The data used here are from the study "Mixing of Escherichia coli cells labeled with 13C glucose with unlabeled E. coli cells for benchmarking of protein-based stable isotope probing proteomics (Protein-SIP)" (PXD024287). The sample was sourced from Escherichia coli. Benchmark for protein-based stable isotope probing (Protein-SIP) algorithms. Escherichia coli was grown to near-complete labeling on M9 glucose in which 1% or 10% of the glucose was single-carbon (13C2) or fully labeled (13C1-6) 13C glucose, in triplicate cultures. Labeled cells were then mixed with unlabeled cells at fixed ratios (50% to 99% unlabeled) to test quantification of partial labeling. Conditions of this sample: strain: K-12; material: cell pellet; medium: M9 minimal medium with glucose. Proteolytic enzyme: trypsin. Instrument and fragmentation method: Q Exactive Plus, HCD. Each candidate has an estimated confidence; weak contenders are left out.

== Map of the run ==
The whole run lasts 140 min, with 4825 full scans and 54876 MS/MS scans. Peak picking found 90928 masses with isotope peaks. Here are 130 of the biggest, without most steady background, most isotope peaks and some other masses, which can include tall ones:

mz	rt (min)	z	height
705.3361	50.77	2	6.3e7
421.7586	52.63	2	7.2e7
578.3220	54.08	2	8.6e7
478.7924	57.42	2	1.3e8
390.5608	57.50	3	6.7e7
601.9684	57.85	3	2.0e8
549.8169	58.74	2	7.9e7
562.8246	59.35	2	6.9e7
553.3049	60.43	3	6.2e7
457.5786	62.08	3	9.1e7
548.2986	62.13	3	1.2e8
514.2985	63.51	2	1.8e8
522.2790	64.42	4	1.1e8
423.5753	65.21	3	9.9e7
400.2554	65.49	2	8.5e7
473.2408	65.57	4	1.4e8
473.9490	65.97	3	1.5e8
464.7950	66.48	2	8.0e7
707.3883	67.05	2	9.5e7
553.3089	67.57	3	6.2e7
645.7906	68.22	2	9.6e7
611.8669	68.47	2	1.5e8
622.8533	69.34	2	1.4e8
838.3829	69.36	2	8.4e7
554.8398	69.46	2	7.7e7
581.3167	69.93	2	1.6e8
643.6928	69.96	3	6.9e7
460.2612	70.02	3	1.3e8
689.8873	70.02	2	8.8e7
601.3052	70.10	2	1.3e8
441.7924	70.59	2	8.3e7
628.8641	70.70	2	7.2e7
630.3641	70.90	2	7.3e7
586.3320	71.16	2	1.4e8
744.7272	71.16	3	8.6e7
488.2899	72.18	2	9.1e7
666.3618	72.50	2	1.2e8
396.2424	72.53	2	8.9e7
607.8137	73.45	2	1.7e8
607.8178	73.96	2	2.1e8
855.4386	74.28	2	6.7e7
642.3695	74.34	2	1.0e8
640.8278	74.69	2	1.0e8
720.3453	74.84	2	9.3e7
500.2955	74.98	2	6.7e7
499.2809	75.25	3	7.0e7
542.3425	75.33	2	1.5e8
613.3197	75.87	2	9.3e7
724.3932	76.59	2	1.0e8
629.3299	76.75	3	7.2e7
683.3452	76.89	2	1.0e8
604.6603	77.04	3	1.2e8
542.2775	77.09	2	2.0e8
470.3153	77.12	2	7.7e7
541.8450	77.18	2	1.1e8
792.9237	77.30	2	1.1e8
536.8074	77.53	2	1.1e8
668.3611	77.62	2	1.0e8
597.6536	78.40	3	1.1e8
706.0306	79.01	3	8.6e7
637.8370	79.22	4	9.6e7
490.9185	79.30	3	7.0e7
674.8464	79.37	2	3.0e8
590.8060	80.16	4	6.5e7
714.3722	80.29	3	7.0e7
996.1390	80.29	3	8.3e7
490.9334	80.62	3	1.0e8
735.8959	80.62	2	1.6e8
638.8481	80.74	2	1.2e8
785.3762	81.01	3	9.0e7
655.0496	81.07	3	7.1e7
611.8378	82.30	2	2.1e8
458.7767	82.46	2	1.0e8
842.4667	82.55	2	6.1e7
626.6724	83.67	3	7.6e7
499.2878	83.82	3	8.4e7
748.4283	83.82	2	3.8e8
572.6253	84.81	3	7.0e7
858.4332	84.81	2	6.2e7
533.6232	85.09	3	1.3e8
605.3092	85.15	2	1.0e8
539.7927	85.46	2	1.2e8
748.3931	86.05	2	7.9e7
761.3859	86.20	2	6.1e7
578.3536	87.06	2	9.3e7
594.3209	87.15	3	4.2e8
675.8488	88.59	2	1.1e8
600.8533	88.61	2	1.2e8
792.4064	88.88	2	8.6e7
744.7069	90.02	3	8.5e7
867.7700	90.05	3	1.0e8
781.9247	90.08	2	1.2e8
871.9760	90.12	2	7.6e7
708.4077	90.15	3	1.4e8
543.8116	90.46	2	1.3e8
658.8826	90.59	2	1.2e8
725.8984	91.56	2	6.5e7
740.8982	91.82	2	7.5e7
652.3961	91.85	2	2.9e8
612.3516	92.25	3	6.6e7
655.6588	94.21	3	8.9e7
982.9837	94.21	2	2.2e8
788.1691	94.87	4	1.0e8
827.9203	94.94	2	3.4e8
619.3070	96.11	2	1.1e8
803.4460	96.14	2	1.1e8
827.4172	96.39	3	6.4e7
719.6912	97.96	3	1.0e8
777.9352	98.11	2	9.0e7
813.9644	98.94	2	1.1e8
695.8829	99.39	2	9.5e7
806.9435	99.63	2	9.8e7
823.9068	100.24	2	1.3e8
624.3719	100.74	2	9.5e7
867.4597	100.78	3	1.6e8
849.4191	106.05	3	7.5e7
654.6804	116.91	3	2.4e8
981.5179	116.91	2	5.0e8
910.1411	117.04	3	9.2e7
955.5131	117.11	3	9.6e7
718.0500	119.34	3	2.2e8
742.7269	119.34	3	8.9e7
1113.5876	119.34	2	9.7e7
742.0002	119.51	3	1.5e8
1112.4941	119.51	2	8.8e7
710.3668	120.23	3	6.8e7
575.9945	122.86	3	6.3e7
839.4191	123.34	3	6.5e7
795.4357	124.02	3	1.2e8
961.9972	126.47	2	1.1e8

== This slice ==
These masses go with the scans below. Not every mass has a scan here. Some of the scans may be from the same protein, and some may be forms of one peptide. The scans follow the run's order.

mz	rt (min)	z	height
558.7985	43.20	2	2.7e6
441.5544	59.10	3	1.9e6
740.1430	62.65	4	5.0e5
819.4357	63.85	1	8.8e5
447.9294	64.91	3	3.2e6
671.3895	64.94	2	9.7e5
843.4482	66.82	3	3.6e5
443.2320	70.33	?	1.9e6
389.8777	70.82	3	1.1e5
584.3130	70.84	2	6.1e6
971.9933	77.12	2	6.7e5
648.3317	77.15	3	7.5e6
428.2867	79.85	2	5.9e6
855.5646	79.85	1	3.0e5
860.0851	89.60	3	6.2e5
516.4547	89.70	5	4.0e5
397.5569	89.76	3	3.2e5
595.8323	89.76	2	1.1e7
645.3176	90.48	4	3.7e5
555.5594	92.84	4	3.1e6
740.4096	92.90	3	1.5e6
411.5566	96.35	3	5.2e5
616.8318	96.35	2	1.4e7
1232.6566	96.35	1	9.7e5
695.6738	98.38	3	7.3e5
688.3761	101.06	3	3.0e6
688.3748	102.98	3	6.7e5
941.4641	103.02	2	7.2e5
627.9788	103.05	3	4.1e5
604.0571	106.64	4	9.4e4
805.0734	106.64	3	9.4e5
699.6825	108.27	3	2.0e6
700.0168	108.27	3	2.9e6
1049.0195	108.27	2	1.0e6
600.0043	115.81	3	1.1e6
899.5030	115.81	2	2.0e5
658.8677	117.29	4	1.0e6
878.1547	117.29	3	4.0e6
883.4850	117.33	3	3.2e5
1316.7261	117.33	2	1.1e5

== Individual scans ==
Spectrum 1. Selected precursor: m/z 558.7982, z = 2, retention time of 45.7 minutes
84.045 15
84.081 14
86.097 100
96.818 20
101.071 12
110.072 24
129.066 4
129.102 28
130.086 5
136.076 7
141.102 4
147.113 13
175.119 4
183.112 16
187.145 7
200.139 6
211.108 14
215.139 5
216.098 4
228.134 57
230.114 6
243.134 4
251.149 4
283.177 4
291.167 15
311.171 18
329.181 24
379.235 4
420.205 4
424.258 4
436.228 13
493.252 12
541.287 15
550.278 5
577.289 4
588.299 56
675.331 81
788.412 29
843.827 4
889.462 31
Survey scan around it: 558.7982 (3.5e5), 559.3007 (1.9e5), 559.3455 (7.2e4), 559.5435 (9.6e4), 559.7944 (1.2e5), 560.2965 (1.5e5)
Peptide candidates:
  LNTLSPAEGSK (0.99)
From: Large ribosomal subunit protein uL15 (rplO, P02413)
Annotation:
84.045 15 immonium E-H2O
84.081 14 immonium K-NH3
86.097 100 immonium L/I
96.818 20 none
101.071 12 none
110.072 24 none
129.066 4 none
129.102 28 y1-H2O
130.086 5 y1-NH3
136.076 7 none
141.102 4 none
147.113 13 y1
175.119 4 none
183.112 16 none
187.145 7 internal TL-CO
200.139 6 a2
211.108 14 b2-NH3
215.139 5 internal TL
216.098 4 internal NT
228.134 57 b2
230.114 6 none
243.134 4 none
251.149 4 none
283.177 4 none
291.167 15 y3
311.171 18 b3-H2O
329.181 24 b3
379.235 4 none
420.205 4 y4
424.258 4 b4-H2O
436.228 13 y9-H2O++
493.252 12 y10-H2O++
541.287 15 none
550.278 5 none
577.289 4 none
588.299 56 y6
675.331 81 y7
788.412 29 y8
843.827 4 none
889.462 31 y9

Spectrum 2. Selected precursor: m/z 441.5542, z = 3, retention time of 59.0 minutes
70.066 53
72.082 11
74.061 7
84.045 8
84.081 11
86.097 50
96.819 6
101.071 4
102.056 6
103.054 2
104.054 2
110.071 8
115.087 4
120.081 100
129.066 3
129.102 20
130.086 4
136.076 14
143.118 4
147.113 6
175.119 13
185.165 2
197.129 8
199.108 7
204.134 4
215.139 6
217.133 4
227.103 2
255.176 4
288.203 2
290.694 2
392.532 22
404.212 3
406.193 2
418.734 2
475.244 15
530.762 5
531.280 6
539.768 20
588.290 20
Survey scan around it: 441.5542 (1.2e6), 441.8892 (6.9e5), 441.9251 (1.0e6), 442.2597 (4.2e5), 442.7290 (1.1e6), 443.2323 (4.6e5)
Peptide candidates:
  FPEFRDENIR (0.99)
From: ATP-dependent 6-phosphofructokinase isozyme 1 (pfkA, P0A797)
Annotation:
70.066 53 immonium P
72.082 11 none
74.061 7 none
84.045 8 immonium E-H2O
84.081 11 none
86.097 50 immonium L/I
96.819 6 none
101.071 4 none
102.056 6 immonium E
103.054 2 none
104.054 2 none
110.071 8 none
115.087 4 none
120.081 100 immonium F
129.066 3 none
129.102 20 none
130.086 4 none
136.076 14 none
143.118 4 none
147.113 6 none
175.119 13 y1
185.165 2 none
197.129 8 none
199.108 7 internal PE-CO
204.134 4 none
215.139 6 none
217.133 4 a2
227.103 2 internal PE
255.176 4 none
288.203 2 y2
290.694 2 none
392.532 22 y9+++
404.212 3 none
406.193 2 none
418.734 2 none
475.244 15 y7++
530.762 5 y8-H2O++
531.280 6 y4
539.768 20 y8++
588.290 20 y9++

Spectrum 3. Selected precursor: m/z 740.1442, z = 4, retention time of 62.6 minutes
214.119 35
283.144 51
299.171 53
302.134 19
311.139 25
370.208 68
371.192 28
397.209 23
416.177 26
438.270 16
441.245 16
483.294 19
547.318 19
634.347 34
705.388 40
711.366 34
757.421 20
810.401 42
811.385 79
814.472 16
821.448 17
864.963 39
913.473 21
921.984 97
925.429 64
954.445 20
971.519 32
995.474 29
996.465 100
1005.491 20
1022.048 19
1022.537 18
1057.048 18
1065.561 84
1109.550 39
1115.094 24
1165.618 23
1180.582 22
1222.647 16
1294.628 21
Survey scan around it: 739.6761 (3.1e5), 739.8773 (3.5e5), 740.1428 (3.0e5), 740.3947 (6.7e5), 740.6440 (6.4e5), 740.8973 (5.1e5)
Peptide candidates:
  VNSDVLTVSTVNSQDQVTQKPLRDSVK (0.90)
From: DNA-binding protein Fis (fis, P0A6R5)
Annotation:
214.119 35 b2
283.144 51 b3-H2O
299.171 53 none
302.134 19 internal SDV
311.139 25 none
370.208 68 none
371.192 28 none
397.209 23 none
416.177 26 b4
438.270 16 none
441.245 16 none
483.294 19 none
547.318 19 none
634.347 34 none
705.388 40 none
711.366 34 b7-H2O
757.421 20 y13++
810.401 42 none
811.385 79 none
814.472 16 y7
821.448 17 y14++
864.963 39 y15++
913.473 21 y16-NH3++
921.984 97 y16++
925.429 64 none
954.445 20 none
971.519 32 y17++
995.474 29 none
996.465 100 none
1005.491 20 none
1022.048 19 y18++
1022.537 18 none
1057.048 18 y19-NH3++
1065.561 84 y19++
1109.550 39 none
1115.094 24 y20++
1165.618 23 y21++
1180.582 22 none
1222.647 16 none
1294.628 21 none

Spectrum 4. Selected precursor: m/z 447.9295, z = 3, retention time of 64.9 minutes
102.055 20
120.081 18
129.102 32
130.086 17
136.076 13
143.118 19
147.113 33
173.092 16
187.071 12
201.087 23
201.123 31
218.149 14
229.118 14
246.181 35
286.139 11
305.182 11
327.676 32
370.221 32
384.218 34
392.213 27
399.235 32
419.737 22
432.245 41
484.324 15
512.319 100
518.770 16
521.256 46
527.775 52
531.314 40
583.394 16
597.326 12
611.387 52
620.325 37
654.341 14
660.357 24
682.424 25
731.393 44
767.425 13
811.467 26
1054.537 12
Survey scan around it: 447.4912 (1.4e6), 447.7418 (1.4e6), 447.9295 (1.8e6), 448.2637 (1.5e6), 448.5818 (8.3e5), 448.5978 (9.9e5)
Peptide candidates:
  RLELVAEVGEVK (0.99)
From: T-protein (tyrA, P07023)
Annotation:
102.055 20 immonium E
120.081 18 none
129.102 32 y1-H2O
130.086 17 y1-NH3
136.076 13 none
143.118 19 none
147.113 33 y1
173.092 16 internal AE-CO
187.071 12 internal GE
201.087 23 internal AE
201.123 31 internal EV-CO
218.149 14 none
229.118 14 internal EV
246.181 35 y2
286.139 11 internal EVG
305.182 11 none
327.676 32 none
370.221 32 none
384.218 34 none
392.213 27 none
399.235 32 b3
419.737 22 none
432.245 41 y4
484.324 15 a4
512.319 100 b4
518.770 16 none
521.256 46 none
527.775 52 none
531.314 40 y5
583.394 16 a5
597.326 12 none
611.387 52 b5
620.325 37 none
654.341 14 none
660.357 24 y6
682.424 25 b6
731.393 44 y7
767.425 13 none
811.467 26 b7
1054.537 12 none

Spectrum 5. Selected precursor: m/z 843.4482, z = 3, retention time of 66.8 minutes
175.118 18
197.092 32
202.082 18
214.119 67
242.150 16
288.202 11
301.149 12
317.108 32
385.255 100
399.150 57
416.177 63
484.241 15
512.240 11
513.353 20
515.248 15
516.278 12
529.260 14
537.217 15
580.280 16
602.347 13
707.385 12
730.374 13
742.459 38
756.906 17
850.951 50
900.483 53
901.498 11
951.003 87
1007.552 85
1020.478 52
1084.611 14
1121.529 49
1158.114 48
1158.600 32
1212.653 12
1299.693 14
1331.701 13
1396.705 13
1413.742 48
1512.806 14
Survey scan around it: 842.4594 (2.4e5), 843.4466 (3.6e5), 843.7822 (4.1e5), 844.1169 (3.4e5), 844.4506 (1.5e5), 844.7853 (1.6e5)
Against scan 3, the neutral mass is about 429.22 Da lighter. Recurring here: that scan's b2 and b4. Shifted by that mass, divided by the ion's charge: that scan's y7 to 385.255 (y3 here), y16++ to 707.385 (y12++ here), y17++ to 756.906 (y13++ here), y19++ to 850.951 (y15++ here), y20++ to 900.483 (y16++ here).
Peptide candidates:
  VNSDVLTVSTVNSQDQVTQKPLR (0.99)
From: DNA-binding protein Fis (fis, P0A6R5)
Annotation:
175.118 18 y1
197.092 32 b2-NH3
202.082 18 internal NS
214.119 67 b2
242.150 16 none
288.202 11 y2
301.149 12 b3
317.108 32 internal NSD
385.255 100 y3
399.150 57 b4-NH3
416.177 63 b4
484.241 15 none
512.240 11 none
513.353 20 y4
515.248 15 b5
516.278 12 none
529.260 14 none
537.217 15 none
580.280 16 none
602.347 13 none
707.385 12 y12++
730.374 13 none
742.459 38 y6
756.906 17 y13++
850.951 50 y15++
900.483 53 y16++
901.498 11 none
951.003 87 y17++
1007.552 85 y18++
1020.478 52 none
1084.611 14 y9
1121.529 49 none
1158.114 48 y21++
1158.600 32 none
1212.653 12 y10
1299.693 14 y11
1331.701 13 none
1396.705 13 y12-NH3
1413.742 48 y12
1512.806 14 y13

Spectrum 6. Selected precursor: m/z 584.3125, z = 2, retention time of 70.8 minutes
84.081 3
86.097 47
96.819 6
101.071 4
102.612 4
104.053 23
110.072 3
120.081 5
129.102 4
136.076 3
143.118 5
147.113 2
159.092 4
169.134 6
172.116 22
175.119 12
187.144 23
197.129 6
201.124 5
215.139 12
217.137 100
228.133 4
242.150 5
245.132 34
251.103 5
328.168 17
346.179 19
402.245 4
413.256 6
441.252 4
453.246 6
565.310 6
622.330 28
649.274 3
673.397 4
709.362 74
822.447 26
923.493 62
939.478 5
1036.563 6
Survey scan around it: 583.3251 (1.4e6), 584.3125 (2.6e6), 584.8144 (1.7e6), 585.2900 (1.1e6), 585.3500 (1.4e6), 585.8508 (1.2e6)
Peptide candidates:
  MLTLSGYQVR (0.99)
From: T-protein (tyrA, P07023)
Annotation:
84.081 3 none
86.097 47 immonium L/I
96.819 6 none
101.071 4 immonium Q
102.612 4 none
104.053 23 immonium M
110.072 3 none
120.081 5 none
129.102 4 none
136.076 3 immonium Y
143.118 5 none
147.113 2 none
159.092 4 none
169.134 6 none
172.116 22 none
175.119 12 y1
187.144 23 internal LT-CO
197.129 6 internal LT-H2O
201.124 5 internal LS
215.139 12 internal LT
217.137 100 a2
228.133 4 internal QV
242.150 5 none
245.132 34 b2
251.103 5 none
328.168 17 b3-H2O
346.179 19 b3
402.245 4 y3
413.256 6 none
441.252 4 b4-H2O
453.246 6 y8-H2O++
565.310 6 y4
622.330 28 y5
649.274 3 none
673.397 4 none
709.362 74 y6
822.447 26 y7
923.493 62 y8
939.478 5 none
1036.563 6 none

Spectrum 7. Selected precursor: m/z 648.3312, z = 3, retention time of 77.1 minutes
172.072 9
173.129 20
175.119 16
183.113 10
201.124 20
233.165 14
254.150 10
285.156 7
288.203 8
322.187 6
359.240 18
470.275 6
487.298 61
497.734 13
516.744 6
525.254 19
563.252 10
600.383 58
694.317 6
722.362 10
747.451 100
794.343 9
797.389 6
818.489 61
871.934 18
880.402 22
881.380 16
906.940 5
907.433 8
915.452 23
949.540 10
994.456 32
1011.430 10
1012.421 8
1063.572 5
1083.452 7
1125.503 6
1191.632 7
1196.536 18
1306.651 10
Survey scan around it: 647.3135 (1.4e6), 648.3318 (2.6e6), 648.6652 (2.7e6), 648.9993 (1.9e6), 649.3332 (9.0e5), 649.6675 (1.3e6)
Peptide candidates:
  ISAVEHDQNMAFIQALR (0.99)
From: T-protein (tyrA, P07023)
Annotation:
172.072 9 none
173.129 20 a2
175.119 16 y1
183.113 10 b2-H2O
201.124 20 b2
233.165 14 none
254.150 10 b3-H2O
285.156 7 none
288.203 8 y2
322.187 6 none
359.240 18 y3
470.275 6 y4-NH3
487.298 61 y4
497.734 13 b9++
516.744 6 none
525.254 19 none
563.252 10 b10++
600.383 58 y5
694.317 6 none
722.362 10 y12++
747.451 100 y6
794.343 9 none
797.389 6 none
818.489 61 y7
871.934 18 y15++
880.402 22 none
881.380 16 none
906.940 5 y16-NH3++
907.433 8 none
915.452 23 y16++
949.540 10 none
994.456 32 b9
1011.430 10 none
1012.421 8 none
1063.572 5 y9
1083.452 7 none
1125.503 6 b10
1191.632 7 y10
1196.536 18 b11
1306.651 10 y11

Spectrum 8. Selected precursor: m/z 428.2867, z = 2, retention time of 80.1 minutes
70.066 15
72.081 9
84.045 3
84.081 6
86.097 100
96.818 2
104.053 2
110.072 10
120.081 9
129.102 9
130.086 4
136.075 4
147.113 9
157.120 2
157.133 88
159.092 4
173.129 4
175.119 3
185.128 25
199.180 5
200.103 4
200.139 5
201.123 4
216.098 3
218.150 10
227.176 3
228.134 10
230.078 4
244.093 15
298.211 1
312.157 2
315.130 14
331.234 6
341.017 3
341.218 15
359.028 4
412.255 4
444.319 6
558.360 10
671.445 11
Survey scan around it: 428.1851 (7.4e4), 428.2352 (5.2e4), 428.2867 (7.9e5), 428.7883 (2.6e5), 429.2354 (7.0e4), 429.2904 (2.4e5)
Peptide candidates:
  ALLNLLAK (0.99)
From: T-protein (tyrA, P07023)
Annotation:
70.066 15 none
72.081 9 none
84.045 3 none
84.081 6 immonium K-NH3
86.097 100 immonium L/I
96.818 2 none
104.053 2 none
110.072 10 none
120.081 9 none
129.102 9 y1-H2O
130.086 4 y1-NH3
136.075 4 none
147.113 9 y1
157.120 2 none
157.133 88 a2
159.092 4 none
173.129 4 none
175.119 3 none
185.128 25 b2
199.180 5 internal LL-CO
200.103 4 none
200.139 5 y2-H2O
201.123 4 y2-NH3
216.098 3 none
218.150 10 y2
227.176 3 internal LL
228.134 10 internal LN
230.078 4 none
244.093 15 none
298.211 1 b3
312.157 2 none
315.130 14 none
331.234 6 y3
341.017 3 none
341.218 15 internal LLN
359.028 4 none
412.255 4 b4
444.319 6 y4
558.360 10 y5
671.445 11 y6

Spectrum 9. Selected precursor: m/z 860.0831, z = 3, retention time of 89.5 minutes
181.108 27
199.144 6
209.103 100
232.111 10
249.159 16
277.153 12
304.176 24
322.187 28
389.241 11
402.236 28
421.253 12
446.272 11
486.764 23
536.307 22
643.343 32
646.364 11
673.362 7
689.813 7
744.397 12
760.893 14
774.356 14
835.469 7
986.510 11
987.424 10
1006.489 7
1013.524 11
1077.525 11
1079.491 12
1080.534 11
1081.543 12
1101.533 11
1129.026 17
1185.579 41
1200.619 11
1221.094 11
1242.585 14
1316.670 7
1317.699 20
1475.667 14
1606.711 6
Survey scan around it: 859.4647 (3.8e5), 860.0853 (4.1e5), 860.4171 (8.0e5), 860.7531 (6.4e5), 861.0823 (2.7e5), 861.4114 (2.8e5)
Peptide candidates:
  HAIVAITEHMC(cam)DVDELAHFIEK (0.99)
From: ATP-dependent 6-phosphofructokinase isozyme 1 (pfkA, P0A797)
Annotation:
181.108 27 a2
199.144 6 none
209.103 100 b2
232.111 10 none
249.159 16 none
277.153 12 none
304.176 24 b3-H2O
322.187 28 b3
389.241 11 y3
402.236 28 none
421.253 12 b4
446.272 11 none
486.764 23 b9++
536.307 22 y4
643.343 32 none
646.364 11 none
673.362 7 y5
689.813 7 b12++
744.397 12 y6
760.893 14 none
774.356 14 none
835.469 7 b8
986.510 11 y8
987.424 10 y16++
1006.489 7 none
1013.524 11 none
1077.525 11 none
1079.491 12 y18++
1080.534 11 none
1081.543 12 none
1101.533 11 y9
1129.026 17 y19++
1185.579 41 y20++
1200.619 11 y10
1221.094 11 y21++
1242.585 14 none
1316.670 7 none
1317.699 20 none
1475.667 14 y12
1606.711 6 y13

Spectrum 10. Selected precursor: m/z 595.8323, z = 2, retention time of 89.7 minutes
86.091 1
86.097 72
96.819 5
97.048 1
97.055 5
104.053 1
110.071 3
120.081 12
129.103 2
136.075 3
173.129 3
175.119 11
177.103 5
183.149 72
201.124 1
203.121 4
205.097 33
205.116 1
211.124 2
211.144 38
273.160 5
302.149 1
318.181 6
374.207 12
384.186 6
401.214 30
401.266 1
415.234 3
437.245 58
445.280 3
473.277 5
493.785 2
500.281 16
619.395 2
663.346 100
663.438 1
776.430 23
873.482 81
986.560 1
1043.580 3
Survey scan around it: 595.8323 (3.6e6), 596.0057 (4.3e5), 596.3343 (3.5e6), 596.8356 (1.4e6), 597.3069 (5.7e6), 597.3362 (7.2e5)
Peptide candidates:
  FGLPIYVPER (0.99)
From: T-protein (tyrA, P07023)
Annotation:
86.091 1 none
86.097 72 immonium L/I
96.819 5 none
97.048 1 none
97.055 5 none
104.053 1 none
110.071 3 none
120.081 12 immonium F
129.103 2 none
136.075 3 immonium Y
173.129 3 none
175.119 11 y1
177.103 5 a2
183.149 72 internal LP-CO
201.124 1 none
203.121 4 none
205.097 33 b2
205.116 1 none
211.124 2 none
211.144 38 internal LP
273.160 5 none
302.149 1 none
318.181 6 b3
374.207 12 internal PIY
384.186 6 y3-NH3
401.214 30 y3
401.266 1 none
415.234 3 b4
437.245 58 y7++
445.280 3 none
473.277 5 internal PIYV
493.785 2 y8++
500.281 16 y4
619.395 2 none
663.346 100 y5
663.438 1 none
776.430 23 y6
873.482 81 y7
986.560 1 y8
1043.580 3 y9

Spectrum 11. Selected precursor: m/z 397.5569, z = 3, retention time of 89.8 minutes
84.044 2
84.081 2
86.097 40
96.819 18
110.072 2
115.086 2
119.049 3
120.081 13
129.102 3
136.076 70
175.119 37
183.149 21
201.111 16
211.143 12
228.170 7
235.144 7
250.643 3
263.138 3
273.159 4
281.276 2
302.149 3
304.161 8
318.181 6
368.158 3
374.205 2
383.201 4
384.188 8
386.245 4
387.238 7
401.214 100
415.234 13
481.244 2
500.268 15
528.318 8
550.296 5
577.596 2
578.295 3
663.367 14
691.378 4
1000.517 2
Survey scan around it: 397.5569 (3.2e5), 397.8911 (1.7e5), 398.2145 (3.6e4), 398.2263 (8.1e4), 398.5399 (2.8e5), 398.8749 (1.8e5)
The same neutral mass as scan 10, at another charge and at about the same time. Shared peaks include that scan's b3, b4, y1 and y3.
Peptide candidates:
  FGLPIYVPER (0.99)
From: T-protein (tyrA, P07023)
Annotation:
84.044 2 immonium E-H2O
84.081 2 none
86.097 40 immonium L/I
96.819 18 none
110.072 2 none
115.086 2 none
119.049 3 none
120.081 13 immonium F
129.102 3 none
136.076 70 immonium Y
175.119 37 y1
183.149 21 internal LP-CO
201.111 16 y3++
211.143 12 internal LP
228.170 7 none
235.144 7 internal YV-CO
250.643 3 y4++
263.138 3 internal YV
273.159 4 none
281.276 2 none
302.149 3 none
304.161 8 y2
318.181 6 b3
368.158 3 none
374.205 2 internal PIY
383.201 4 y3-H2O
384.188 8 y3-NH3
386.245 4 none
387.238 7 a4
401.214 100 y3
415.234 13 b4
481.244 2 none
500.268 15 none
528.318 8 b5
550.296 5 none
577.596 2 none
578.295 3 none
663.367 14 none
691.378 4 b6
1000.517 2 none

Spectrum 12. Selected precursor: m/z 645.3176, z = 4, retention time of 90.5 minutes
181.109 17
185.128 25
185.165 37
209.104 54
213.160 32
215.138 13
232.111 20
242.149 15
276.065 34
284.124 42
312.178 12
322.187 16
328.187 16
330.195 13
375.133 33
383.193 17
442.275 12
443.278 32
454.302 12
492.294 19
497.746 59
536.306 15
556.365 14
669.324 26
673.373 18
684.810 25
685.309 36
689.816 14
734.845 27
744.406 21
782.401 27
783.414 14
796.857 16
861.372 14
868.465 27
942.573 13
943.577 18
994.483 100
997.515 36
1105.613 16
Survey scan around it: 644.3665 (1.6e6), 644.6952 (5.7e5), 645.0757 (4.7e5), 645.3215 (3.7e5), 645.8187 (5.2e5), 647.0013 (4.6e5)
Same neutral mass as scan 9, at another charge. The peaks in common include that scan's b2, b3, b12++, y4, y5 and y6.
Peptide candidates:
  HAIVAITEHMC(cam)DVDELAHFIEK (0.90)
From: ATP-dependent 6-phosphofructokinase isozyme 1 (pfkA, P0A797)
Annotation:
181.109 17 a2
185.128 25 none
185.165 37 none
209.104 54 b2
213.160 32 none
215.138 13 none
232.111 20 none
242.149 15 none
276.065 34 none
284.124 42 none
312.178 12 none
322.187 16 b3
328.187 16 y5-H2O++
330.195 13 none
375.133 33 internal C(cam)DV
383.193 17 none
442.275 12 none
443.278 32 none
454.302 12 none
492.294 19 b5
497.746 59 none
536.306 15 y4
556.365 14 none
669.324 26 none
673.373 18 y5
684.810 25 none
685.309 36 none
689.816 14 b12++
734.845 27 none
744.406 21 y6
782.401 27 none
783.414 14 none
796.857 16 b14++
861.372 14 b15++
868.465 27 none
942.573 13 none
943.577 18 none
994.483 100 none
997.515 36 none
1105.613 16 none

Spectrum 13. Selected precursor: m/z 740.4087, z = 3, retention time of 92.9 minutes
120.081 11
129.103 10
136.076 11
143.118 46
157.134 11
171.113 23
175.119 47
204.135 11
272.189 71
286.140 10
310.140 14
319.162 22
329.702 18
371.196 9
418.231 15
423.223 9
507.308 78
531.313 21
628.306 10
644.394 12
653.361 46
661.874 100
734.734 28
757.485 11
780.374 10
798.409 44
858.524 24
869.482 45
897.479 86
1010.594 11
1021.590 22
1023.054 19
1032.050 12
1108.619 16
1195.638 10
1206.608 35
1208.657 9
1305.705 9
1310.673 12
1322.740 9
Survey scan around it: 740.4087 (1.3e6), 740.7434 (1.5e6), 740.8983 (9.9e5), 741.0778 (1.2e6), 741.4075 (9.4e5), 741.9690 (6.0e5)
Peptide candidates:
  RAEAEALGVPPDLIEDVLRR (0.90)
From: T-protein (tyrA, P07023)
Annotation:
120.081 11 none
129.103 10 none
136.076 11 none
143.118 46 none
157.134 11 none
171.113 23 none
175.119 47 y1
204.135 11 none
272.189 71 y4++
286.140 10 none
310.140 14 internal PPD
319.162 22 none
329.702 18 y5++
371.196 9 b7++
418.231 15 none
423.223 9 internal PPDL
507.308 78 y8++
531.313 21 none
628.306 10 b6
644.394 12 none
653.361 46 y11-NH3++
661.874 100 y11++
734.734 28 precursor-NH3+++
757.485 11 none
780.374 10 none
798.409 44 b8
858.524 24 none
869.482 45 a9
897.479 86 b9
1010.594 11 none
1021.590 22 none
1023.054 19 b19++
1032.050 12 y19++
1108.619 16 none
1195.638 10 none
1206.608 35 b12
1208.657 9 y10-NH3
1305.705 9 y11-NH3
1310.673 12 none
1322.740 9 y11
Apparently also in the isolation window: GLDSSYTLILVDGK (2+, m/z 740.90): b2 171.113; y2 204.135; b3 286.140; y3 319.162; y4 418.231; y5 531.313; y6 644.394; y7 757.485; y8 858.524; y9 1021.590; y10 1108.619

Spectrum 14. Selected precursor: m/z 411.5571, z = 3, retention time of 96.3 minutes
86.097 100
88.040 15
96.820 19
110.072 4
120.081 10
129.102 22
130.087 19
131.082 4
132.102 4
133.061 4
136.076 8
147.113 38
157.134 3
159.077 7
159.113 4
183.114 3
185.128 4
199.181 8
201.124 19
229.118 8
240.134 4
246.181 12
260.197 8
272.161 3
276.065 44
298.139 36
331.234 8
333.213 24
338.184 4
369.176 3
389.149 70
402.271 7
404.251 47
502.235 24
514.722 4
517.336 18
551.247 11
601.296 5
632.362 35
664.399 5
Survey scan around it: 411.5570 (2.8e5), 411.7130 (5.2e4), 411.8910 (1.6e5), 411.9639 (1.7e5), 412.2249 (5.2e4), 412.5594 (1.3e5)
Peptide candidates:
  DC(cam)ILVDLASVK (0.99)
From: T-protein (tyrA, P07023)
Annotation:
86.097 100 immonium L/I
88.040 15 a1
96.820 19 none
110.072 4 none
120.081 10 none
129.102 22 y1-H2O
130.087 19 y1-NH3
131.082 4 internal AS-CO
132.102 4 none
133.061 4 none
136.076 8 none
147.113 38 y1
157.134 3 internal LA-CO
159.077 7 internal AS
159.113 4 none
183.114 3 none
185.128 4 internal LA
199.181 8 none
201.124 19 internal DL-CO
229.118 8 internal DL
240.134 4 none
246.181 12 y2
260.197 8 none
272.161 3 internal LAS
276.065 44 b2
298.139 36 none
331.234 8 none
333.213 24 y3
338.184 4 none
369.176 3 none
389.149 70 b3
402.271 7 none
404.251 47 y4
502.235 24 b4
514.722 4 none
517.336 18 y5
551.247 11 none
601.296 5 b5
632.362 35 y6
664.399 5 none

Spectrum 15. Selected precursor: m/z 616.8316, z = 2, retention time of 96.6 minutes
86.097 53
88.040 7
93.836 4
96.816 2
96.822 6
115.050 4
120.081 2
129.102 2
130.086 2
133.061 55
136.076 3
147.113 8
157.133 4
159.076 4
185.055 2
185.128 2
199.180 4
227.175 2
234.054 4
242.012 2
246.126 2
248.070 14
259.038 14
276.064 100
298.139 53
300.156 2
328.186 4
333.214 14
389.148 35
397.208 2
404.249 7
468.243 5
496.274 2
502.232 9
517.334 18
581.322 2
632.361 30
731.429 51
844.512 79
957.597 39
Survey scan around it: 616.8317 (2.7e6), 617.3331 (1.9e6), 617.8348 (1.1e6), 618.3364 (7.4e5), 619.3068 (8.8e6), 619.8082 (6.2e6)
The same neutral mass as scan 14, at another charge and at about the same time. Recurring here: scan 14's b2, b3, b4, y1, y3, y4, y5 and y6.
Peptide candidates:
  DC(cam)ILVDLASVK (0.99)
From: T-protein (tyrA, P07023)
Annotation:
86.097 53 immonium L/I
88.040 7 a1
93.836 4 none
96.816 2 none
96.822 6 none
115.050 4 none
120.081 2 none
129.102 2 y1-H2O
130.086 2 y1-NH3
133.061 55 none
136.076 3 none
147.113 8 y1
157.133 4 internal LA-CO
159.076 4 internal AS
185.055 2 none
185.128 2 internal LA
199.180 4 internal IL-CO
227.175 2 internal IL
234.054 4 none
242.012 2 none
246.126 2 none
248.070 14 a2
259.038 14 none
276.064 100 b2
298.139 53 none
300.156 2 internal DLA
328.186 4 internal LVD
333.214 14 y3
389.148 35 b3
397.208 2 none
404.249 7 y4
468.243 5 none
496.274 2 none
502.232 9 b4
517.334 18 y5
581.322 2 none
632.361 30 y6
731.429 51 y7
844.512 79 y8
957.597 39 y9

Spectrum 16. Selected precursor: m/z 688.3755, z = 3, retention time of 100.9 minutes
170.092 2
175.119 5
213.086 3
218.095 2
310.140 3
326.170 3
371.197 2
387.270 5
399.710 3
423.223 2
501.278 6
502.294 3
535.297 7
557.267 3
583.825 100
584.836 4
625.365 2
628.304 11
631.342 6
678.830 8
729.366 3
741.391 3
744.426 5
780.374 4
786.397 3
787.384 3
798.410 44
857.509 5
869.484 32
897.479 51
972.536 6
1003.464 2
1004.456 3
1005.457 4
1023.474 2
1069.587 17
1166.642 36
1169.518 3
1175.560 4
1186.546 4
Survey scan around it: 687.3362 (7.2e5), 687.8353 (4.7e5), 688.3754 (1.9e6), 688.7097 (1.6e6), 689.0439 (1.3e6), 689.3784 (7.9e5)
Relative to scan 13, the neutral mass is about 156.10 Da lighter. Shared peaks include that scan's b6, b7++, b8, b9 and y1. Shifted by that mass, divided by the ion's charge: that scan's y11 to 1166.642 (y10 here), y11++ to 583.825 (y10++ here).
Peptide candidates:
  RAEAEALGVPPDLIEDVLR (0.99)
From: T-protein (tyrA, P07023)
Annotation:
170.092 2 b3-H2O++
175.119 5 y1
213.086 3 internal PD
218.095 2 none
310.140 3 internal PPD
326.170 3 internal PDL
371.197 2 b7++
387.270 5 y3
399.710 3 b8++
423.223 2 internal PPDL
501.278 6 none
502.294 3 y4
535.297 7 y9++
557.267 3 b5
583.825 100 y10++
584.836 4 none
625.365 2 none
628.304 11 b6
631.342 6 y5
678.830 8 none
729.366 3 none
741.391 3 b7
744.426 5 y6
780.374 4 none
786.397 3 none
787.384 3 none
798.410 44 b8
857.509 5 y7
869.484 32 a9
897.479 51 b9
972.536 6 y8
1003.464 2 none
1004.456 3 none
1005.457 4 none
1023.474 2 none
1069.587 17 y9
1166.642 36 y10
1169.518 3 none
1175.560 4 none
1186.546 4 none

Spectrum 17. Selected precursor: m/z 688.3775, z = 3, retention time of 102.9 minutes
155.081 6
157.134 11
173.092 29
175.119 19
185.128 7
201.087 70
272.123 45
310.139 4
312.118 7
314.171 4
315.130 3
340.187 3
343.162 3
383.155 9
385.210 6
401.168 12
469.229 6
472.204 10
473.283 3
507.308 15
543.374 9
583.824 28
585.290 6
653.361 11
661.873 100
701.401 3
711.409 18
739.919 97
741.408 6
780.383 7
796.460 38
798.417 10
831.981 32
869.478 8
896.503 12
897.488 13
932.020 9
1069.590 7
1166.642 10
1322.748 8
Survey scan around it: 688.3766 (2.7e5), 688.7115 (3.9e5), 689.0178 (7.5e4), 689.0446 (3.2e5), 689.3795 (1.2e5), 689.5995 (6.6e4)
Compared with scan 13, the neutral mass is about 156.09 Da lighter. Shared peaks include scan 13's y1, y8++, y11 and y11++. Shifted by that mass: that scan's b6 to 472.204 (b5 here).
Peptide candidates:
  AEAEALGVPPDLIEDVLRR (0.99)
From: T-protein (tyrA, P07023)
Annotation:
155.081 6 none
157.134 11 internal AL-CO
173.092 29 a2
175.119 19 y1
185.128 7 internal AL
201.087 70 b2
272.123 45 b3
310.139 4 internal PPD
312.118 7 none
314.171 4 internal EAL
315.130 3 none
340.187 3 none
343.162 3 none
383.155 9 b4-H2O
385.210 6 internal AEAL
401.168 12 b4
469.229 6 none
472.204 10 b5
473.283 3 none
507.308 15 y8++
543.374 9 y4
583.824 28 none
585.290 6 b6
653.361 11 y11-NH3++
661.873 100 y11++
701.401 3 none
711.409 18 y12++
739.919 97 y13++
741.408 6 none
780.383 7 none
796.460 38 y14++
798.417 10 none
831.981 32 y15++
869.478 8 none
896.503 12 y16++
897.488 13 none
932.020 9 y17++
1069.590 7 none
1166.642 10 none
1322.748 8 y11

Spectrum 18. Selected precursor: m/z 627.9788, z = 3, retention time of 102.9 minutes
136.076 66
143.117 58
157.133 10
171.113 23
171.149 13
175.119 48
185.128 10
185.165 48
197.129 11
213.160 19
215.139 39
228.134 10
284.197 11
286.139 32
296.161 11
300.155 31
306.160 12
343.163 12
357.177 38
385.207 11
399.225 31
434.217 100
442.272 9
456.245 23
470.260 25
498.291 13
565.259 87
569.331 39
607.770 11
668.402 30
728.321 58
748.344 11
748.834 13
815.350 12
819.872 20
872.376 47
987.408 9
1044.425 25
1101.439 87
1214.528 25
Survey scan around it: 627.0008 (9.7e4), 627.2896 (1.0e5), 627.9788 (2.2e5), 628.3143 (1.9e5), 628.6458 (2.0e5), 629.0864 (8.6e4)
Peptide candidates:
  GIDALVVIGGDGSYMGAMR (0.99)
From: ATP-dependent 6-phosphofructokinase isozyme 1 (pfkA, P0A797)
Annotation:
136.076 66 immonium Y
143.117 58 a2
157.133 10 internal AL-CO
171.113 23 b2
171.149 13 none
175.119 48 y1
185.128 10 internal AL
185.165 48 internal LV-CO
197.129 11 none
213.160 19 internal LV
215.139 39 none
228.134 10 internal IGG
284.197 11 internal ALV
286.139 32 b3
296.161 11 none
300.155 31 internal IDA
306.160 12 y2
343.163 12 internal IGGD
357.177 38 b4
385.207 11 none
399.225 31 internal DALV
434.217 100 y4
442.272 9 none
456.245 23 none
470.260 25 b5
498.291 13 none
565.259 87 y5
569.331 39 b6
607.770 11 y12++
668.402 30 b7
728.321 58 y6
748.344 11 none
748.834 13 none
815.350 12 y7
819.872 20 none
872.376 47 y8
987.408 9 y9
1044.425 25 y10
1101.439 87 y11
1214.528 25 y12

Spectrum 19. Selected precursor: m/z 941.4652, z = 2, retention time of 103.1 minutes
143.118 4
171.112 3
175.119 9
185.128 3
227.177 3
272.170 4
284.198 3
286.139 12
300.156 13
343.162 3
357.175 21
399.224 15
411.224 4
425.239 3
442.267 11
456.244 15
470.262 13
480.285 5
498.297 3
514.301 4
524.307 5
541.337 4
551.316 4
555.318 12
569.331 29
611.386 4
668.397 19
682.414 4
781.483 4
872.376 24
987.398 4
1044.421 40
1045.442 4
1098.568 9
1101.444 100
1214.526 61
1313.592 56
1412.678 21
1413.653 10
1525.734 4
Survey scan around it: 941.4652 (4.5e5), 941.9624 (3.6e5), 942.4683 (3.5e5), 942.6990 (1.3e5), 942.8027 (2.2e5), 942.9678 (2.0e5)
The same neutral mass as scan 18, at another charge and at about the same time. The peaks in common include scan 18's b6, b7, y1, y8, y9, y10, y11 and y12.
Peptide candidates:
  GIDALVVIGGDGSYMGAMR (0.99)
From: ATP-dependent 6-phosphofructokinase isozyme 1 (pfkA, P0A797)
Annotation:
143.118 4 a2
171.112 3 b2
175.119 9 y1
185.128 3 internal AL
227.177 3 none
272.170 4 none
284.198 3 internal ALV
286.139 12 b3
300.156 13 internal IDA
343.162 3 internal IGGD
357.175 21 b4
399.224 15 internal DALV
411.224 4 none
425.239 3 none
442.267 11 a5
456.244 15 none
470.262 13 b5
480.285 5 none
498.297 3 none
514.301 4 none
524.307 5 none
541.337 4 a6
551.316 4 b6-H2O
555.318 12 none
569.331 29 b6
611.386 4 none
668.397 19 b7
682.414 4 none
781.483 4 b8
872.376 24 y8
987.398 4 y9
1044.421 40 y10
1045.442 4 none
1098.568 9 none
1101.444 100 y11
1214.526 61 y12
1313.592 56 y13
1412.678 21 y14
1413.653 10 none
1525.734 4 y15

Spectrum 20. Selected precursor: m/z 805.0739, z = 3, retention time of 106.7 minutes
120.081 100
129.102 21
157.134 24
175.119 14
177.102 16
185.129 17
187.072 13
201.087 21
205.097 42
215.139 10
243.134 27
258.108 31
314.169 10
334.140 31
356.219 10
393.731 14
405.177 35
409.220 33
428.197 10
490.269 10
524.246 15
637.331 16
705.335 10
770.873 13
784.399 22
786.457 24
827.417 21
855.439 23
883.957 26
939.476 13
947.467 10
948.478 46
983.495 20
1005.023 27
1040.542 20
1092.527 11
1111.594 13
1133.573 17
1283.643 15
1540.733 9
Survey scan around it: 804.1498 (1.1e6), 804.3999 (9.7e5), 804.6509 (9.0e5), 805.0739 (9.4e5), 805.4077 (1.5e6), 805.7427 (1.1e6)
Peptide candidates:
  FGEAIELLEQGDKQAFIDSFR (0.99)
From: T-protein (tyrA, P07023)
Annotation:
120.081 100 immonium F
129.102 21 none
157.134 24 internal AI-CO
175.119 14 y1
177.102 16 a2
185.129 17 internal AI
187.072 13 internal GE
201.087 21 internal EA
205.097 42 b2
215.139 10 internal IE-CO
243.134 27 internal IE
258.108 31 internal EQ
314.169 10 internal EAI
334.140 31 b3
356.219 10 internal IEL
393.731 14 none
405.177 35 b4
409.220 33 y3
428.197 10 none
490.269 10 none
524.246 15 y4
637.331 16 y5
705.335 10 none
770.873 13 y13++
784.399 22 y6
786.457 24 none
827.417 21 y14++
855.439 23 y7
883.957 26 y15++
939.476 13 y16-H2O++
947.467 10 none
948.478 46 y16++
983.495 20 y8
1005.023 27 y17++
1040.542 20 y18++
1092.527 11 none
1111.594 13 y9
1133.573 17 y20++
1283.643 15 y11
1540.733 9 y13

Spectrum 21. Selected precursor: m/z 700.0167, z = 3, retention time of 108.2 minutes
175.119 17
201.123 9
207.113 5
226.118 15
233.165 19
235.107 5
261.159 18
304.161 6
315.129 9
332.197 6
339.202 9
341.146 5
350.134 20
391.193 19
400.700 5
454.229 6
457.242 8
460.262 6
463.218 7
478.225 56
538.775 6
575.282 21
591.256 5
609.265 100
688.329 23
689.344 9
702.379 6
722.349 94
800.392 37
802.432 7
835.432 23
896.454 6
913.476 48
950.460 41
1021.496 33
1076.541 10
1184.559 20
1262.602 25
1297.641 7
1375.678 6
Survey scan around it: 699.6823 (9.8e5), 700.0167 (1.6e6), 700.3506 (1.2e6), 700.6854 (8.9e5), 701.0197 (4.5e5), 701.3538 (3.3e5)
Peptide candidates:
  LFAQDPQLYADIIMSSER with an M+1 precursor (0.99)
From: T-protein (tyrA, P07023)
Annotation:
175.119 17 y1
201.123 9 none
207.113 5 internal YA-CO
226.118 15 internal PQ
233.165 19 a2
235.107 5 internal YA
261.159 18 b2
304.161 6 y2
315.129 9 internal AQD
332.197 6 b3
339.202 9 internal PQL
341.146 5 internal QDP
350.134 20 internal YAD
391.193 19 y3
400.700 5 none
454.229 6 internal DPQL
457.242 8 none
460.262 6 none
463.218 7 internal LYAD
478.225 56 y4
538.775 6 none
575.282 21 b5
591.256 5 y5-H2O
609.265 100 y5
688.329 23 internal PQLYAD
689.344 9 none
702.379 6 none
722.349 94 y6
800.392 37 b7
802.432 7 none
835.432 23 y7
896.454 6 b8-NH3
913.476 48 b8
950.460 41 y8
1021.496 33 y9
1076.541 10 b9
1184.559 20 y10
1262.602 25 b11
1297.641 7 y11
1375.678 6 b12

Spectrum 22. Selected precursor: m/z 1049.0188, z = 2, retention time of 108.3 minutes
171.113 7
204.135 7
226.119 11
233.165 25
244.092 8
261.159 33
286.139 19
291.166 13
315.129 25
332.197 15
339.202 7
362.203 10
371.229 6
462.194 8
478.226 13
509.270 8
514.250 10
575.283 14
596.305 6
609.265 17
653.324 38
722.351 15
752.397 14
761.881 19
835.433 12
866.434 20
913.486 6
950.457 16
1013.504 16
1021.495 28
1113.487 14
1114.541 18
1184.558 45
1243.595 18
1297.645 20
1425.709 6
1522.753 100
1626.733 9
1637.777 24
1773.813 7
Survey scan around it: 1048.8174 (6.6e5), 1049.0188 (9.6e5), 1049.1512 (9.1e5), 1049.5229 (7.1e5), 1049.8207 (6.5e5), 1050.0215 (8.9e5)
Peptide candidates:
  LFAQDPQLYADIIMSSER (0.99)
From: T-protein (tyrA, P07023)
Annotation:
171.113 7 none
204.135 7 none
226.119 11 internal PQ
233.165 25 a2
244.092 8 internal QD
261.159 33 b2
286.139 19 none
291.166 13 none
315.129 25 internal AQD
332.197 15 b3
339.202 7 internal PQL
362.203 10 none
371.229 6 none
462.194 8 internal FAQD
478.226 13 y4
509.270 8 none
514.250 10 none
575.283 14 b5
596.305 6 none
609.265 17 y5
653.324 38 none
722.351 15 y6
752.397 14 none
761.881 19 y13++
835.433 12 y7
866.434 20 none
913.486 6 b8
950.457 16 y8
1013.504 16 none
1021.495 28 y9
1113.487 14 none
1114.541 18 none
1184.558 45 y10
1243.595 18 none
1297.645 20 y11
1425.709 6 y12
1522.753 100 y13
1626.733 9 none
1637.777 24 y14
1773.813 7 none
Apparently also in the isolation window: VADLDPSFHDLTEADFQETFNVGSFASGK (3+, m/z 1048.82): b2 171.113; y2 204.135; b3 286.139; y3 291.166; y4 362.203; y5 509.270; b5 514.250; y6 596.305; y7 653.324; y8 752.397; y9 866.434; y10 1013.504; y12 1243.595; b15 1626.733

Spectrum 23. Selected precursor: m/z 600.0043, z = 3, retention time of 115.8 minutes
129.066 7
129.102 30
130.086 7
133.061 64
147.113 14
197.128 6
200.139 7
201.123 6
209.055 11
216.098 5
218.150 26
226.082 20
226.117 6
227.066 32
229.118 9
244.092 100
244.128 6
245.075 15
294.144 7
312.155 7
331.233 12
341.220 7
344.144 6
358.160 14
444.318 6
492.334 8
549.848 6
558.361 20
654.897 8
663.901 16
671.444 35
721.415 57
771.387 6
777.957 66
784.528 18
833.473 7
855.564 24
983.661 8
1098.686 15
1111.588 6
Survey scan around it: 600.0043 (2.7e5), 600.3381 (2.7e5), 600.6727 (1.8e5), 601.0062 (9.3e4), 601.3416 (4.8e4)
Relative to scan 8, this peptide measures about 942.43 Da heavier. Shared peaks include scan 8's y1, y2, y3, y4, y5 and y6.
Peptide candidates:
  DQIDEVDKALLNLLAK (0.99)
From: T-protein (tyrA, P07023)
Annotation:
129.066 7 none
129.102 30 y1-H2O
130.086 7 y1-NH3
133.061 64 none
147.113 14 y1
197.128 6 none
200.139 7 y2-H2O
201.123 6 y2-NH3
209.055 11 none
216.098 5 a2
218.150 26 y2
226.082 20 b2-H2O
226.117 6 none
227.066 32 b2-NH3
229.118 9 internal ID
244.092 100 b2
244.128 6 internal DK
245.075 15 internal DE
294.144 7 none
312.155 7 none
331.233 12 y3
341.220 7 internal LLN
344.144 6 internal DEV
358.160 14 internal IDE
444.318 6 y4
492.334 8 y9++
549.848 6 y10++
558.361 20 y5
654.897 8 y12-H2O++
663.901 16 y12++
671.444 35 y6
721.415 57 y13++
771.387 6 none
777.957 66 y14++
784.528 18 y7
833.473 7 y15-NH3++
855.564 24 y8
983.661 8 y9
1098.686 15 y10
1111.588 6 none

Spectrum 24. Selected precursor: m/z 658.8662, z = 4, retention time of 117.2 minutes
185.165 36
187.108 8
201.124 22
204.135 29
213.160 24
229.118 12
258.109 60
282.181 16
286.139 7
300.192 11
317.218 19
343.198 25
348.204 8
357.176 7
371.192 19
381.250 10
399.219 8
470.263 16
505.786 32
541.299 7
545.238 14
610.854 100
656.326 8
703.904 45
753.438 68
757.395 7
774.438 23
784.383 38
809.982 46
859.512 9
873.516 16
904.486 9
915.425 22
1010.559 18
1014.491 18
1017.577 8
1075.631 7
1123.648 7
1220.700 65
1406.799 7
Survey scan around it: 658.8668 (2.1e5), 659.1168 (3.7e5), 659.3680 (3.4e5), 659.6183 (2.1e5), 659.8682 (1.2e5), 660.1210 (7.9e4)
Peptide candidates:
  AADIVADAGMVIVSVPIHVTEQVIGK (0.99)
From: T-protein (tyrA, P07023)
Annotation:
185.165 36 internal IV-CO
187.108 8 y2-NH3
201.124 22 internal VT
204.135 29 y2
213.160 24 internal IV
229.118 12 internal DI
258.109 60 b3
282.181 16 none
286.139 7 internal VAD
300.192 11 y3-NH3
317.218 19 y3
343.198 25 a4
348.204 8 internal PIH
357.176 7 internal EQV
371.192 19 b4
381.250 10 none
399.219 8 none
470.263 16 b5
505.786 32 y9++
541.299 7 b6
545.238 14 none
610.854 100 y11++
656.326 8 b7
703.904 45 y13++
753.438 68 y14++
757.395 7 none
774.438 23 y7
784.383 38 b9
809.982 46 y15++
859.512 9 y16++
873.516 16 none
904.486 9 none
915.425 22 b10
1010.559 18 y9
1014.491 18 b11
1017.577 8 none
1075.631 7 none
1123.648 7 y10
1220.700 65 y11
1406.799 7 y13

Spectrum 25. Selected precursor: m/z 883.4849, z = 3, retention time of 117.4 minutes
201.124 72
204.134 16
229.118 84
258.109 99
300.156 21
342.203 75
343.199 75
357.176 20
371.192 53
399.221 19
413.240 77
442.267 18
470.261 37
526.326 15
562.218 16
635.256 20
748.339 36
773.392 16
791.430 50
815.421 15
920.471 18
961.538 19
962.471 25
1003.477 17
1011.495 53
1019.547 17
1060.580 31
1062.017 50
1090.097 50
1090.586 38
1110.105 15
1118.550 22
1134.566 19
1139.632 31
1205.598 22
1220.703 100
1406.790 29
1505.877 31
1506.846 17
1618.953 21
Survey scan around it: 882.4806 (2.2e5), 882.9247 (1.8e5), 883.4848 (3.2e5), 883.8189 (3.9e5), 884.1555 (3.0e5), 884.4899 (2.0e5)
Against scan 24, this peptide measures about 16.00 Da heavier. The peaks in common include that scan's b3, b4, b5, y2, y11 and y13.
Peptide candidates:
  AADIVADAGM(ox)VIVSVPIHVTEQVIGK (0.90)
From: T-protein (tyrA, P07023)
Annotation:
201.124 72 none
204.134 16 y2
229.118 84 none
258.109 99 b3
300.156 21 internal ADI
342.203 75 none
343.199 75 a4
357.176 20 internal EQV
371.192 53 b4
399.221 19 internal ADIV
413.240 77 none
442.267 18 a5
470.261 37 b5
526.326 15 none
562.218 16 none
635.256 20 none
748.339 36 none
773.392 16 none
791.430 50 none
815.421 15 none
920.471 18 none
961.538 19 y18++
962.471 25 none
1003.477 17 none
1011.495 53 none
1019.547 17 none
1060.580 31 none
1062.017 50 none
1090.097 50 y21++
1090.586 38 none
1110.105 15 none
1118.550 22 none
1134.566 19 none
1139.632 31 y22++
1205.598 22 none
1220.703 100 y11
1406.790 29 y13
1505.877 31 y14
1506.846 17 none
1618.953 21 y15

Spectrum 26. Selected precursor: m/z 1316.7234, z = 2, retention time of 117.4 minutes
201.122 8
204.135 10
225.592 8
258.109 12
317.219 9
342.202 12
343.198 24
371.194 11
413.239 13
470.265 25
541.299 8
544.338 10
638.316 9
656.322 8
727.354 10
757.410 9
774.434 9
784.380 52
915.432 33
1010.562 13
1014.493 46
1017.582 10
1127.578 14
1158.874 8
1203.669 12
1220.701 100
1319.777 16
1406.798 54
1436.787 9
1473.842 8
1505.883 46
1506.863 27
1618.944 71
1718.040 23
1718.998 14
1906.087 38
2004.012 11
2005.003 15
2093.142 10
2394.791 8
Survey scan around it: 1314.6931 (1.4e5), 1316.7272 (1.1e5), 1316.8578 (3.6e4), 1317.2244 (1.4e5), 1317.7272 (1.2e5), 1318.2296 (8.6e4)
The same neutral mass as scan 24, at another charge and at about the same time. Recurring here: scan 24's b10, b11, y2, y3, y7, y9, y11 and y13.
Peptide candidates:
  AADIVADAGMVIVSVPIHVTEQVIGK (0.99)
From: T-protein (tyrA, P07023)
Annotation:
201.122 8 internal VT
204.135 10 y2
225.592 8 none
258.109 12 b3
317.219 9 y3
342.202 12 none
343.198 24 a4
371.194 11 b4
413.239 13 none
470.265 25 b5
541.299 8 b6
544.338 10 y5
638.316 9 b7-H2O
656.322 8 b7
727.354 10 b8
757.410 9 y7-NH3
774.434 9 y7
784.380 52 b9
915.432 33 b10
1010.562 13 y9
1014.493 46 b11
1017.582 10 none
1127.578 14 b12
1158.874 8 none
1203.669 12 y11-NH3
1220.701 100 y11
1319.777 16 y12
1406.798 54 y13
1436.787 9 none
1473.842 8 none
1505.883 46 y14
1506.863 27 none
1618.944 71 y15
1718.040 23 y16
1718.998 14 none
1906.087 38 y18
2004.012 11 none
2005.003 15 none
2093.142 10 none
2394.791 8 none

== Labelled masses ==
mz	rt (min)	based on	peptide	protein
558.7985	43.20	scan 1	LNTLSPAEGSK	rplO
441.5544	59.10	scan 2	FPEFRDENIR	pfkA
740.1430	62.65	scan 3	VNSDVLTVSTVNSQDQVTQKPLRDSVK	fis
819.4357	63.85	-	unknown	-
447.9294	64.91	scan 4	RLELVAEVGEVK	tyrA
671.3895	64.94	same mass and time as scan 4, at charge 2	RLELVAEVGEVK	tyrA
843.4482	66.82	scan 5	VNSDVLTVSTVNSQDQVTQKPLR	fis
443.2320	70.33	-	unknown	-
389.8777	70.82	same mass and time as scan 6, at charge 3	MLTLSGYQVR	tyrA
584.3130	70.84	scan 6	MLTLSGYQVR	tyrA
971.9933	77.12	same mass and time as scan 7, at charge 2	ISAVEHDQNMAFIQALR	tyrA
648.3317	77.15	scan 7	ISAVEHDQNMAFIQALR	tyrA
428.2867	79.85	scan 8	ALLNLLAK	tyrA
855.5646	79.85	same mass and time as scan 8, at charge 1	ALLNLLAK	tyrA
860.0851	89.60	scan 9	HAIVAITEHMC(cam)DVDELAHFIEK	pfkA
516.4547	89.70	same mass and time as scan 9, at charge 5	HAIVAITEHMC(cam)DVDELAHFIEK	pfkA
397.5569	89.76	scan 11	FGLPIYVPER	tyrA
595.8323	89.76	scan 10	FGLPIYVPER	tyrA
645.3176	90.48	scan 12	HAIVAITEHMC(cam)DVDELAHFIEK	pfkA
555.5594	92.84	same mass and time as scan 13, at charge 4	RAEAEALGVPPDLIEDVLRR	tyrA
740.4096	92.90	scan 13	RAEAEALGVPPDLIEDVLRR	tyrA
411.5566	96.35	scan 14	DC(cam)ILVDLASVK	tyrA
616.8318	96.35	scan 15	DC(cam)ILVDLASVK	tyrA
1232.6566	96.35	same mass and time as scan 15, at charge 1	DC(cam)ILVDLASVK	tyrA
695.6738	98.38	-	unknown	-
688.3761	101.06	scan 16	RAEAEALGVPPDLIEDVLR	tyrA
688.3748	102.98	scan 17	AEAEALGVPPDLIEDVLRR	tyrA
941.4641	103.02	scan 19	GIDALVVIGGDGSYMGAMR	pfkA
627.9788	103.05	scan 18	GIDALVVIGGDGSYMGAMR	pfkA
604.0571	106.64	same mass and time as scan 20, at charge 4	FGEAIELLEQGDKQAFIDSFR	tyrA
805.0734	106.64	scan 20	FGEAIELLEQGDKQAFIDSFR	tyrA
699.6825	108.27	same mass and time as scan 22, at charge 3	LFAQDPQLYADIIMSSER	tyrA
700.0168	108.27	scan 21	LFAQDPQLYADIIMSSER with an M+1 precursor	tyrA
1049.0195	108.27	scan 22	LFAQDPQLYADIIMSSER	tyrA
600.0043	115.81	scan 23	DQIDEVDKALLNLLAK	tyrA
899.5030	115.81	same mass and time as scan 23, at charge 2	DQIDEVDKALLNLLAK	tyrA
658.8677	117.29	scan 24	AADIVADAGMVIVSVPIHVTEQVIGK	tyrA
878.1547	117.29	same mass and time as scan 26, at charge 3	AADIVADAGMVIVSVPIHVTEQVIGK	tyrA
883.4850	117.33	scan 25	AADIVADAGM(ox)VIVSVPIHVTEQVIGK	tyrA
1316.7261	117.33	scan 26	AADIVADAGMVIVSVPIHVTEQVIGK	tyrA

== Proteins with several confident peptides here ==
- Scans 2, 9, 12, 18 and 19: 3 peptides of ATP-dependent 6-phosphofructokinase isozyme 1 (pfkA, P0A797). These scans cover residues 74-83, 94-112 and 216-237 of its 320 residues.
- Scans 3 and 5: 2 peptides of DNA-binding protein Fis (fis, P0A6R5). These scans cover residues 6-32 of its 98 residues.
- Scans 4, 6, 7, 8, 10, 11, 13, 14, 15, 16, 17, 20, 21, 22, 23, 24, 25 and 26: 13 peptides of T-protein (tyrA, P07023). These scans cover residues 10-37, 40-49, 58-77, 117-126, 136-161, 168-178, 240-256, 295-312 and 324-344 of its 373 residues.